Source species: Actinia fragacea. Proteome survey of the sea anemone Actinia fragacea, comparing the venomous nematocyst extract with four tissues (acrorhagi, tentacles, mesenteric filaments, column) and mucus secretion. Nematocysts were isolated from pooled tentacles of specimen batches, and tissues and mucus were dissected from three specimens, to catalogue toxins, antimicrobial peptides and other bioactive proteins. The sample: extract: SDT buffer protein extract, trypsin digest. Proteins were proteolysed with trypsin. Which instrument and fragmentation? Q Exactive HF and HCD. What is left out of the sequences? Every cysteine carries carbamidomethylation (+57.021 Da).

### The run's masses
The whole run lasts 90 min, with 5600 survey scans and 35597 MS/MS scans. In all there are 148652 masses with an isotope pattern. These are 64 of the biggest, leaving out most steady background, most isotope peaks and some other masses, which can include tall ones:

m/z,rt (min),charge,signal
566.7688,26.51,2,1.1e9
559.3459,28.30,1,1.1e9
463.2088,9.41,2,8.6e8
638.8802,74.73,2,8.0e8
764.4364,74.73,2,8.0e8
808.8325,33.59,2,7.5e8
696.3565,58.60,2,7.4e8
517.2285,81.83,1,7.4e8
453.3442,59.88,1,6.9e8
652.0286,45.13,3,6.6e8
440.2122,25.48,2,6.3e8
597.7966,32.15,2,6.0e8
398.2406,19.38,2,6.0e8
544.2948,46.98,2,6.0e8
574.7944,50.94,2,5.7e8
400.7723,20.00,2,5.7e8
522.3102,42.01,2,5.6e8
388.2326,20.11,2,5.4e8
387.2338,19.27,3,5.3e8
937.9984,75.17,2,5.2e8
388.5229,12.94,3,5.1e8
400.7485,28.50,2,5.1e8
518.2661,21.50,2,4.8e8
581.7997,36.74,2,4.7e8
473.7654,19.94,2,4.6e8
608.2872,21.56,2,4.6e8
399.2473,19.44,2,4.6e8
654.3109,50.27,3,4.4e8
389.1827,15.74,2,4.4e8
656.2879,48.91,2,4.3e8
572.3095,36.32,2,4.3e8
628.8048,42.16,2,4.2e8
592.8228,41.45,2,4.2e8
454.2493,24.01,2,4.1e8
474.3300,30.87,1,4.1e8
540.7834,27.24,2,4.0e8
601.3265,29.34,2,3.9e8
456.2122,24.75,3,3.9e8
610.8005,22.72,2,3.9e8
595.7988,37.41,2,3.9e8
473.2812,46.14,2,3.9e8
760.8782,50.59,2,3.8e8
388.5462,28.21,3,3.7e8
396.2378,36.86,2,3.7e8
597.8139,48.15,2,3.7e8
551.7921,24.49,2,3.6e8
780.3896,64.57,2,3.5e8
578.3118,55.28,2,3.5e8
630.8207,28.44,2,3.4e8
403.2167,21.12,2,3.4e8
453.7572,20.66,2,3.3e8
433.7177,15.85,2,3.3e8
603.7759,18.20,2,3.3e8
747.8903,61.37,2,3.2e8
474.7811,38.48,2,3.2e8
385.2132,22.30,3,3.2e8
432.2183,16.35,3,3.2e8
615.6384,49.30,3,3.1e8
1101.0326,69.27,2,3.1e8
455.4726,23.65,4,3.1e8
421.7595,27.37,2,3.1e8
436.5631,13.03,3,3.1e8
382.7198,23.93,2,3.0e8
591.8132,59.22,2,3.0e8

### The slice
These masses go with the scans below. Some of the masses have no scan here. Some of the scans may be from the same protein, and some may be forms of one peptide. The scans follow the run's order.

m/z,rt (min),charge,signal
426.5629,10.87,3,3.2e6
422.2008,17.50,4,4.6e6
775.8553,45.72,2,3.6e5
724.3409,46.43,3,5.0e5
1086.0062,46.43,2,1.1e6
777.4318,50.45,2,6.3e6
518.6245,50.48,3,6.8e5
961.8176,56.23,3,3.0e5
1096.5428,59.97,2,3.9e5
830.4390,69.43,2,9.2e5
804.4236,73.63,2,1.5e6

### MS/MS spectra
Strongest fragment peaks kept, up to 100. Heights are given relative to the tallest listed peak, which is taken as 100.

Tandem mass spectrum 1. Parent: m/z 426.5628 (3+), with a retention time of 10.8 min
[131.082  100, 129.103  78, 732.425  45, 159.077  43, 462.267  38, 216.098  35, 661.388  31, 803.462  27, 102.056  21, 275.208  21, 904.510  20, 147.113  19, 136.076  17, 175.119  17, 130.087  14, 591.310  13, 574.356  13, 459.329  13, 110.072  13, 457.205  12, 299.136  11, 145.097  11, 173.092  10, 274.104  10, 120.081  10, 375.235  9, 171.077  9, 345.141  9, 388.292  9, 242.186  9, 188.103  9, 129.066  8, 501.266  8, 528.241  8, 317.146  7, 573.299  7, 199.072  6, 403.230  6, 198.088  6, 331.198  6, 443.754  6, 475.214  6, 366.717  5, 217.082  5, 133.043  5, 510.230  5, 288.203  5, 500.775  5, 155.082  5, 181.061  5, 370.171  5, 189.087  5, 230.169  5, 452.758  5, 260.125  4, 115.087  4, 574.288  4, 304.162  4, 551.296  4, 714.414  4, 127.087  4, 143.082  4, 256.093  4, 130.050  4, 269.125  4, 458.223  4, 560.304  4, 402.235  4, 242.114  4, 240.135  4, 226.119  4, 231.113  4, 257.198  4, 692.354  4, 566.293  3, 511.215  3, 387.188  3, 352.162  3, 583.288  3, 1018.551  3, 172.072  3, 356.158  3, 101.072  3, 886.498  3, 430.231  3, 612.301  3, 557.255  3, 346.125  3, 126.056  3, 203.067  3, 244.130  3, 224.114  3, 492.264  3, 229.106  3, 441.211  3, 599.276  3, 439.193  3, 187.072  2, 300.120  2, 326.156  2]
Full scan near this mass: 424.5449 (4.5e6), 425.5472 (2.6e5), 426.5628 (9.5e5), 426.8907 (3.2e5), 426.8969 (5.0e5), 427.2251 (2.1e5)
Best hit: SATNTAASDALKK [0.99]
Explained peaks: 147.113: y1 | 275.208: y2 | 388.292: y3 | 459.329: y4 | 230.169: y4++ | 574.356: y5 | 661.388: y6 | 331.198: y6++ | 732.425: y7 | 366.717: y7++ | 803.462: y8 | 402.235: y8++ | 904.510: y9 | 452.758: y9++ | 1018.551: y10 | 560.304: y11++ | 159.077: b2 | 260.125: b3 | 475.214: b5 | 129.103: y1-H2O | 130.087: y1-NH3 | 257.198: y2-H2O | 714.414: y7-H2O | 886.498: y9-H2O | 443.754: y9-H2O++ | 500.775: y10-H2O++ | 501.266: y10-NH3++ | 551.296: y11-H2O++ | 242.114: b3-H2O | 356.158: b4-H2O | 457.205: b5-H2O | 528.241: b6-H2O | 599.276: b7-H2O | 131.082: a2 | 115.087: internal AA-CO | 143.082: internal AA | 145.097: internal AT-CO | 155.082: internal AT-H2O | 173.092: internal AT | 187.072: internal DA | 188.103: internal TN-CO | 198.088: internal TN-H2O | 203.067: internal SD | 216.098: internal TN | 226.119: internal TAA-H2O | 242.186: internal LK | 244.130: internal TAA | 256.093: internal ASD-H2O | 274.104: internal ASD | 299.136: internal TNT-H2O | 317.146: internal TNT | 345.141: internal AASD | 387.188: internal SDAL

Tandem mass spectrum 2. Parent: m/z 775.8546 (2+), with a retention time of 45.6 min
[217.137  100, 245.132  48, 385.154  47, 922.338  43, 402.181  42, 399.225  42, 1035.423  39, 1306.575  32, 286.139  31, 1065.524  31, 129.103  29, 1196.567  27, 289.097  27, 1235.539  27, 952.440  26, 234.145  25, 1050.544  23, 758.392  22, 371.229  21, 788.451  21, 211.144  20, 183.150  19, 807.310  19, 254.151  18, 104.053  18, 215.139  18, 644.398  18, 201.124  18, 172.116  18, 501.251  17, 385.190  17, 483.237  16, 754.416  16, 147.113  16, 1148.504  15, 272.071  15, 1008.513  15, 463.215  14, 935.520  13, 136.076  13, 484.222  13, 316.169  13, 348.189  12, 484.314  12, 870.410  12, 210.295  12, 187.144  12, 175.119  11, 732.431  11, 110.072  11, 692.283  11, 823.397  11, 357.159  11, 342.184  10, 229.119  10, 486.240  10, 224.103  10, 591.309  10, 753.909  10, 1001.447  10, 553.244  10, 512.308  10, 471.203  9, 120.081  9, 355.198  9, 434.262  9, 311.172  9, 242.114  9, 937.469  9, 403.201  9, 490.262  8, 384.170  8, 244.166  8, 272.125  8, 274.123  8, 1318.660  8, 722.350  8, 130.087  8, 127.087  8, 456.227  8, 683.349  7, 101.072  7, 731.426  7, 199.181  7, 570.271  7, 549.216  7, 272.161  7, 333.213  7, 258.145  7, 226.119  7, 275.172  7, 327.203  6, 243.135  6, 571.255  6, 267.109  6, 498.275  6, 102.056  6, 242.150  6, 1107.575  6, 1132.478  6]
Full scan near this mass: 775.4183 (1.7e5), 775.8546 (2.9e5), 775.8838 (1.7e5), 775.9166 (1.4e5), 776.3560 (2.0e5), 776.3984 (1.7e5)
Best hit: MIASLLDDNDDSNK [0.99]
Explained peaks: 147.113: y1 | 348.189: y3 | 463.215: y4 | 692.283: y6 | 807.310: y7 | 922.338: y8 | 1035.423: y9 | 1148.504: y10 | 1235.539: y11 | 1306.575: y12 | 245.132: b2 | 316.169: b3 | 403.201: b4 | 129.103: y1-H2O | 130.087: y1-NH3 | 385.190: b4-H2O | 498.275: b5-H2O | 217.137: a2 | 254.151: internal IAS-H2O | 272.161: internal IAS | 104.053: immonium M
Further peaks fit a co-eluting peptide: GSPLMIETMTSQQK/2 at m/z 775.88, with 242.114: b3 | 275.172: y2 | 355.198: b4 | 486.240: b5 | 490.262: y4 | 591.309: y5 | 722.350: y6 | 823.397: y7 | 952.440: y8 | 1065.524: y9 | 1196.567: y10

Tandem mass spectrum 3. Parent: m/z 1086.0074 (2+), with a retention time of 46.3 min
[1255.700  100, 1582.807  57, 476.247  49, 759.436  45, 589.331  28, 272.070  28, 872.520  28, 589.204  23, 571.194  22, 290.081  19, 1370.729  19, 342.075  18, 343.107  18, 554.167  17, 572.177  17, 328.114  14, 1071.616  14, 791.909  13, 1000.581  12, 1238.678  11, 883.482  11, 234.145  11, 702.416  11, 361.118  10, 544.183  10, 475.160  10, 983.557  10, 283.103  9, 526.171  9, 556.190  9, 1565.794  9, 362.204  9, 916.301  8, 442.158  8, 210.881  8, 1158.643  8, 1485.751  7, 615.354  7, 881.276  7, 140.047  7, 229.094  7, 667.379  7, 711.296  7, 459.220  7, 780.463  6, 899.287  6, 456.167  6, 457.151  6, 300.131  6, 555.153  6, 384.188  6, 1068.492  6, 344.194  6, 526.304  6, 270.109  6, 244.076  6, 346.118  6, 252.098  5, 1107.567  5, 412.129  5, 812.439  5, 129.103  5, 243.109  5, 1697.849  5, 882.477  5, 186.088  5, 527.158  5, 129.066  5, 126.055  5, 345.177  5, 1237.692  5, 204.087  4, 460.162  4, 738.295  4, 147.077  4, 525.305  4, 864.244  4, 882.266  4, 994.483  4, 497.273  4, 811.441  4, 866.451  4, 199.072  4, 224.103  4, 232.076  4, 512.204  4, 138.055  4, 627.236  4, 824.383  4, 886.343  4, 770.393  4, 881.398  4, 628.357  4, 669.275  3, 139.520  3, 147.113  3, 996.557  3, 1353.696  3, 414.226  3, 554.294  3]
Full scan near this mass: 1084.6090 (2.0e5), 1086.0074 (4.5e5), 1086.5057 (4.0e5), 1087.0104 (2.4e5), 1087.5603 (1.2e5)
Best hit: ECANNPDDPSAQLGLINQSK [0.99]
Explained peaks: 147.113: y1 | 234.145: y2 | 362.204: y3 | 476.247: y4 | 589.331: y5 | 702.416: y6 | 759.436: y7 | 872.520: y8 | 1000.581: y9 | 1071.616: y10 | 1158.643: y11 | 1255.700: y12 | 628.357: y12++ | 1370.729: y13 | 1485.751: y14 | 1582.807: y15 | 791.909: y15++ | 290.081: b2 | 361.118: b3 | 475.160: b4 | 589.204: b5 | 129.103: y1-H2O | 344.194: y3-H2O | 345.177: y3-NH3 | 459.220: y4-NH3 | 983.557: y9-NH3 | 1237.692: y12-H2O | 1238.678: y12-NH3 | 1353.696: y13-NH3 | 1565.794: y15-NH3 | 272.070: b2-H2O | 343.107: b3-H2O | 457.151: b4-H2O | 571.194: b5-H2O | 572.177: b5-NH3 | 899.287: b8-NH3 | 186.088: internal AN | 229.094: internal NN | 232.076: internal CA | 243.109: internal NQ | 300.131: internal ANN | 328.114: internal PDD | 346.118: internal CAN | 384.188: internal PSAQ | 442.158: internal NPDD | 460.162: internal CANN | 497.273: internal PSAQL | 554.294: internal PSAQLG

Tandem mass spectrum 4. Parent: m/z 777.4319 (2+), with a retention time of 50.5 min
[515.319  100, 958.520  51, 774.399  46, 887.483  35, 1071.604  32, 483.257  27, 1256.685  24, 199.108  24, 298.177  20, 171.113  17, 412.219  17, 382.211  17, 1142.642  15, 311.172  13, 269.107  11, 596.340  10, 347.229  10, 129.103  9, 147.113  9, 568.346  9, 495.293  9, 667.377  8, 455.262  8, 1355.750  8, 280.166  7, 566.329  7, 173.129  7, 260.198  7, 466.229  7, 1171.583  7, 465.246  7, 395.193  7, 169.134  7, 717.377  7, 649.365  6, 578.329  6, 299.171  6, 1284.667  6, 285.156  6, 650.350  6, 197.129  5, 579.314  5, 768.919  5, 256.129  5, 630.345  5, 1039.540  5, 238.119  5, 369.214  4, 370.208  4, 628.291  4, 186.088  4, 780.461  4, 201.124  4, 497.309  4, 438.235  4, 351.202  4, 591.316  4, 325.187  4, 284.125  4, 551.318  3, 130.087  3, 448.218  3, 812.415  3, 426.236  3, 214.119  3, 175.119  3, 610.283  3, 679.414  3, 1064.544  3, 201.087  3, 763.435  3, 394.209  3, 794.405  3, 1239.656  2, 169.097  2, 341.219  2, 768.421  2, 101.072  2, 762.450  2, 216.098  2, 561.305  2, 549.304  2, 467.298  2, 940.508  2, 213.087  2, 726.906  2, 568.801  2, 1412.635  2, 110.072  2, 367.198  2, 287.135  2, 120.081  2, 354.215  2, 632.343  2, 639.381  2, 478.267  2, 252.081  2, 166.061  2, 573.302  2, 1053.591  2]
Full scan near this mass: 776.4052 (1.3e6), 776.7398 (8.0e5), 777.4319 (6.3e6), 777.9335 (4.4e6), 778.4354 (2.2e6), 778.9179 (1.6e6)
Best hit: TPVNALALGSDPASLK [0.99]
Explained peaks: 147.113: y1 | 260.198: y2 | 347.229: y3 | 515.319: y5 | 630.345: y6 | 717.377: y7 | 774.399: y8 | 887.483: y9 | 958.520: y10 | 1071.604: y11 | 1142.642: y12 | 1256.685: y13 | 1355.750: y14 | 726.906: y15++ | 199.108: b2 | 298.177: b3 | 412.219: b4 | 483.257: b5 | 596.340: b6 | 667.377: b7 | 780.461: b8 | 1039.540: b11 | 129.103: y1-H2O | 130.087: y1-NH3 | 497.309: y5-H2O | 940.508: y10-H2O | 1053.591: y11-H2O | 1239.656: y13-NH3 | 280.166: b3-H2O | 394.209: b4-H2O | 395.193: b4-NH3 | 465.246: b5-H2O | 466.229: b5-NH3 | 578.329: b6-H2O | 579.314: b6-NH3 | 649.365: b7-H2O | 650.350: b7-NH3 | 762.450: b8-H2O | 763.435: b8-NH3 | 171.113: a2 | 455.262: a5 | 568.346: a6 | 639.381: a7 | 768.421: prec-H2O++ | 768.919: prec-NH3++ | 169.097: internal PA | 169.134: internal PV-CO | 173.129: internal SL-CO | 186.088: internal NA | 197.129: internal PV | 201.124: internal SL | 213.087: internal DP | 214.119: internal VN | 238.119: internal PAS-H2O | 256.129: internal PAS | 284.125: internal DPA | 285.156: internal VNA | 299.171: internal NAL | 311.172: internal PVN | 369.214: internal PASL | 370.208: internal NALA | 382.211: internal PVNA | 495.293: internal PVNAL | 566.329: internal PVNALA

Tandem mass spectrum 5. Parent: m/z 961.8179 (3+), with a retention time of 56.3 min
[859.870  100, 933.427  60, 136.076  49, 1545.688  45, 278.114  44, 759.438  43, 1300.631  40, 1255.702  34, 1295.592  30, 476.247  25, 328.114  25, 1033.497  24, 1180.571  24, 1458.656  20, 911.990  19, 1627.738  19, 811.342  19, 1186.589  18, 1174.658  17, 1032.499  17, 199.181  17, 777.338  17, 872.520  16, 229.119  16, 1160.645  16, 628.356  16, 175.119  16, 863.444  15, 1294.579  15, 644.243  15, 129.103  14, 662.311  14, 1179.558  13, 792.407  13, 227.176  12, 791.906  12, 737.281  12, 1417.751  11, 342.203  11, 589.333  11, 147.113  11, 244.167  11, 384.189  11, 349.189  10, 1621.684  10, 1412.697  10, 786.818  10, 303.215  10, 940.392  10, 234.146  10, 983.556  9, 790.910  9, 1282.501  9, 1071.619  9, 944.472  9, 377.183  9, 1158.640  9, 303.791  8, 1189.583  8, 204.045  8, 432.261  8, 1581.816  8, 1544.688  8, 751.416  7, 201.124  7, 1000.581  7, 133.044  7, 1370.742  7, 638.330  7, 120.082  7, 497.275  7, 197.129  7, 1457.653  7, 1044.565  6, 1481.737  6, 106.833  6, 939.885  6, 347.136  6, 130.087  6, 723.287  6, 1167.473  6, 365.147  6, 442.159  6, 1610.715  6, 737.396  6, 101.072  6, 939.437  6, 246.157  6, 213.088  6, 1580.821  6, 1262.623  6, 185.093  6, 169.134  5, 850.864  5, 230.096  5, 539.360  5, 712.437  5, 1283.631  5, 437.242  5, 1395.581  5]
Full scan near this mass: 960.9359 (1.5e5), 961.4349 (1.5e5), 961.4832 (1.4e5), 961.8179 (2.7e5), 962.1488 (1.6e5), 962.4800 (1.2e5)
Best hit: LLESLRECANNPDDPSAQLGLINQSK picked at isotope +1 [0.99]
Explained peaks: 147.113: y1 | 234.146: y2 | 476.247: y4 | 589.333: y5 | 759.438: y7 | 872.520: y8 | 1000.581: y9 | 1071.619: y10 | 1158.640: y11 | 1255.702: y12 | 628.356: y12++ | 1370.742: y13 | 791.906: y15++ | 227.176: b2 | 712.437: b6 | 1186.589: b10 | 1300.631: b11 | 1627.738: b14 | 129.103: y1-H2O | 130.087: y1-NH3 | 983.556: y9-NH3 | 1610.715: b14-NH3 | 933.427: b17-NH3++ | 199.181: a2 | 328.114: internal PDD | 384.189: internal PSAQ | 442.159: internal NPDD | 497.275: internal PSAQL | 101.072: immonium Q | 133.044: immonium C(cam) | 792.407: y15++ isotope

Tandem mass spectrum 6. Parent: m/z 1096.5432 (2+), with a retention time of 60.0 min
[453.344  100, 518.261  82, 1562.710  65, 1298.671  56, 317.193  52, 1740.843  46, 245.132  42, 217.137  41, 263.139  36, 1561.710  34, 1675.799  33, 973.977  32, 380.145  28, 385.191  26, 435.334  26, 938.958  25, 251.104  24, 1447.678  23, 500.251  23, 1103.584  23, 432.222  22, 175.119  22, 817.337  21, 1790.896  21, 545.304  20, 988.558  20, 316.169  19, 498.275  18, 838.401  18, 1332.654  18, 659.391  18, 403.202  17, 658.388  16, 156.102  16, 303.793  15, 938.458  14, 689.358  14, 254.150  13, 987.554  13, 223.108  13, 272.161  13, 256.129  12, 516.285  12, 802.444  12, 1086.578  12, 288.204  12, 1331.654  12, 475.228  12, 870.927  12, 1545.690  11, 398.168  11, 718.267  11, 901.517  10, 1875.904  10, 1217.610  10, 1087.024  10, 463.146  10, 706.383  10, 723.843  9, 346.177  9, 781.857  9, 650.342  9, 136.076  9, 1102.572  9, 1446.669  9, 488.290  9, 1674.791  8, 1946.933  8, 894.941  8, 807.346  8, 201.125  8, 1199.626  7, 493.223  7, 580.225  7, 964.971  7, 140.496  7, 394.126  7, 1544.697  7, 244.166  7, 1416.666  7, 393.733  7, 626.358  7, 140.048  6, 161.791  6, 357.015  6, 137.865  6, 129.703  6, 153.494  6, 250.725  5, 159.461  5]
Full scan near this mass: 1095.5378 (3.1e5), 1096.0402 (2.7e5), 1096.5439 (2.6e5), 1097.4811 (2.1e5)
Best hit: MIASLLDDN[Deamidated]DDSNKLLDAAR picked at isotope +1 [0.70]; or MIASLLDDNDDSN[Deamidated]KLLDAAR picked at isotope +1 [0.10]; or MIASLLDDNDDSNKLLDAAR picked at isotope +2 [0.05]
Explained peaks for the leading candidate: 175.119: y1 | 317.193: y3 | 432.222: y4 | 545.304: y5 | 658.388: y6 | 987.554: y9 | 1102.572: y10 | 1217.610: y11 | 1332.654: y12 | 1447.678: y13 | 1562.710: y14 | 781.857: y14++ | 1675.799: y15 | 838.401: y15++ | 894.941: y16++ | 1875.904: y17 | 938.458: y17++ | 1946.933: y18 | 973.977: y18++ | 245.132: b2 | 316.169: b3 | 403.202: b4 | 516.285: b5 | 1544.697: y14-H2O | 1545.690: y14-NH3 | 964.971: y18-H2O++ | 385.191: b4-H2O | 498.275: b5-H2O | 217.137: a2 | 488.290: a5 | 1087.024: prec-H2O++ | 254.150: internal IAS-H2O | 272.161: internal IAS | 659.391: y6 isotope | 938.958: y17++ isotope | 988.558: y9 isotope | 1103.584: y10 isotope

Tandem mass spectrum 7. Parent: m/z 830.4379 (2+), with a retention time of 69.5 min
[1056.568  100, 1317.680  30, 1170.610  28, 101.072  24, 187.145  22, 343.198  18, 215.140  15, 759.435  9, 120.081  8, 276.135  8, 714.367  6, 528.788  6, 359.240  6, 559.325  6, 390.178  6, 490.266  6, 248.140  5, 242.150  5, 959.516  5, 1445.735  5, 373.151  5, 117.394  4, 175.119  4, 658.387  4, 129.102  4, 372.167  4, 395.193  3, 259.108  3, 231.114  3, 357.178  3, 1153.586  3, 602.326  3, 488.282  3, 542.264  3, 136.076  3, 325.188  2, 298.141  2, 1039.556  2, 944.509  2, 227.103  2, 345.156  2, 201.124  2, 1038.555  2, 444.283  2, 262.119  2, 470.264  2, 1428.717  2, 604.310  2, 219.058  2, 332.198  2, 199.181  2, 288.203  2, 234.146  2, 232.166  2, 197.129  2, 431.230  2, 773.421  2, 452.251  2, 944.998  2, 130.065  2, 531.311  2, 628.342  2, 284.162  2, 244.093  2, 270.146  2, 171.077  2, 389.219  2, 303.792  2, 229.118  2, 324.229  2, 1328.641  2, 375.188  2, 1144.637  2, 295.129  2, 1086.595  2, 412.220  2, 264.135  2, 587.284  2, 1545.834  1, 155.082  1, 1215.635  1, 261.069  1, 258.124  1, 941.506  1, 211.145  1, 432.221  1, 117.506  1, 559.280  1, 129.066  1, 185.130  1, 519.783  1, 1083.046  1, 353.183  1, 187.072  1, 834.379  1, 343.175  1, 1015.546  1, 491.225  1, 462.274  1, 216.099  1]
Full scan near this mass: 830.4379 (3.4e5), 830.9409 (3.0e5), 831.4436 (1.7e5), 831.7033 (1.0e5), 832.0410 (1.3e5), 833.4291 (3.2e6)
Best hit: TLQFNPEATVAEALR [0.99]
Explained peaks: 175.119: y1 | 288.203: y2 | 359.240: y3 | 488.282: y4 | 559.325: y5 | 658.387: y6 | 759.435: y7 | 959.516: y9 | 1056.568: y10 | 528.788: y10++ | 1170.610: y11 | 1317.680: y12 | 1445.735: y13 | 215.140: b2 | 343.198: b3 | 490.266: b4 | 604.310: b5 | 941.506: y9-H2O | 1038.555: y10-H2O | 519.783: y10-H2O++ | 1153.586: y11-NH3 | 1428.717: y13-NH3 | 714.367: y13-H2O++ | 197.129: b2-H2O | 325.188: b3-H2O | 587.284: b5-NH3 | 187.145: a2 | 462.274: a4 | 185.130: internal AL | 201.124: internal TV | 227.103: internal PE | 242.150: internal LQ | 248.140: internal QF-CO | 262.119: internal FN | 276.135: internal QF | 298.141: internal PEA | 389.219: internal LQF | 390.178: internal QFN | 101.072: immonium Q | 120.081: immonium F | 1039.556: y10-H2O isotope

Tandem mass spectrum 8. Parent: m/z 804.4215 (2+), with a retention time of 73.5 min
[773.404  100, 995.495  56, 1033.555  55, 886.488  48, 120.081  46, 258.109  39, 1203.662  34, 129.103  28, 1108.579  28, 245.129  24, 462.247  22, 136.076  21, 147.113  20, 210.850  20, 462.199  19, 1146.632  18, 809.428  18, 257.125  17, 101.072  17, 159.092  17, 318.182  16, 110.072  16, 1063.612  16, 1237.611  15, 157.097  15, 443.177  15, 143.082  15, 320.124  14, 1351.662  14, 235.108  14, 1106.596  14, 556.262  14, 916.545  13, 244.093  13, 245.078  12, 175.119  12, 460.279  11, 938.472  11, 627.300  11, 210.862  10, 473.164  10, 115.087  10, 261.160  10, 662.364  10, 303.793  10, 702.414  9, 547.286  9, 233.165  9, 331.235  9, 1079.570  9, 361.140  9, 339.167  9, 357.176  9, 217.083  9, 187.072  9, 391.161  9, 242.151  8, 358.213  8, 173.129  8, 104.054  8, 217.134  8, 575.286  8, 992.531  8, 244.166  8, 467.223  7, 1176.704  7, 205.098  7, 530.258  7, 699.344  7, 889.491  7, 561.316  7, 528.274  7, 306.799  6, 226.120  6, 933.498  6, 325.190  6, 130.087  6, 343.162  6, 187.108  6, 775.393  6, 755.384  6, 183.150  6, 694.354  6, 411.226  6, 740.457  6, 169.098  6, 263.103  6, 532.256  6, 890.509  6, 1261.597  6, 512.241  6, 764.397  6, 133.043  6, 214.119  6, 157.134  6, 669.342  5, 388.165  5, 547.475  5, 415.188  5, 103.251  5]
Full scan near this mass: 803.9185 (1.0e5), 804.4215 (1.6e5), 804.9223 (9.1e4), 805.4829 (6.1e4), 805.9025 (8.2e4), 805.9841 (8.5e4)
Best hit: AADFGLFLPSEELAK [0.99]
Explained peaks: 147.113: y1 | 331.235: y3 | 460.279: y4 | 773.404: y7 | 886.488: y8 | 1033.555: y9 | 1146.632: y10 | 1203.662: y11 | 143.082: b2 | 258.109: b3 | 462.199: b5 | 575.286: b6 | 129.103: y1-H2O | 130.087: y1-NH3 | 115.087: a2 | 547.286: a6 | 318.182: internal FGL | 320.124: internal DFG | 358.213: internal FLP | 391.161: internal ADFG | 443.177: internal PSEE | 556.262: internal PSEEL | 627.300: internal PSEELA | 120.081: immonium F
Further peaks fit a co-eluting peptide: GVVNELGEFTVWTR/2 at m/z 803.92, with 157.097: b2 | 175.119: y1 | 462.247: y3 | 561.316: y4 | 662.364: y5 | 809.428: y6 | 938.472: y7 | 995.495: y8 | 1108.579: y9 | 1351.662: y11

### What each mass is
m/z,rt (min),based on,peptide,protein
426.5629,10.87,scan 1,SATNTAASDALKK,Talin-2-like (A0A6P8IU60)
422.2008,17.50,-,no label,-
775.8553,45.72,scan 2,MIASLLDDNDDSNK,Talin-2-like (A0A6P8IU60)
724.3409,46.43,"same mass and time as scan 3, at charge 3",ECANNPDDPSAQLGLINQSK,Talin-2-like (A0A6P8IU60)
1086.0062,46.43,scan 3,ECANNPDDPSAQLGLINQSK,Talin-2-like (A0A6P8IU60)
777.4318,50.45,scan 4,TPVNALALGSDPASLK,Talin-2-like (A0A6P8IU60)
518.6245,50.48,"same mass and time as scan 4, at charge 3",TPVNALALGSDPASLK,Talin-2-like (A0A6P8IU60)
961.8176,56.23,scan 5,LLESLRECANNPDDPSAQLGLINQSK picked at isotope +1,Talin-2-like (A0A6P8IU60)
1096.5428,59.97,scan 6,MIASLLDDN[Deamidated]DDSNKLLDAAR picked at isotope +1 (uncertain),Talin-2-like (A0A6P8IU60)
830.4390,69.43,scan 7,TLQFNPEATVAEALR,Talin-2-like (A0A6P8IU60)
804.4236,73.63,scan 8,AADFGLFLPSEELAK,Talin-2-like (A0A6P8IU60)

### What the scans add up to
- Scans 1, 2, 3, 4, 5, 6, 7 and 8: 8 peptides of Talin-2-like (LOC116304195, A0A6P8IU60, Actinia tenebrosa). These scans cover residues 17-31, 45-59, 535-550, 613-632, 921-933 and 987-1012 of its 2562 residues.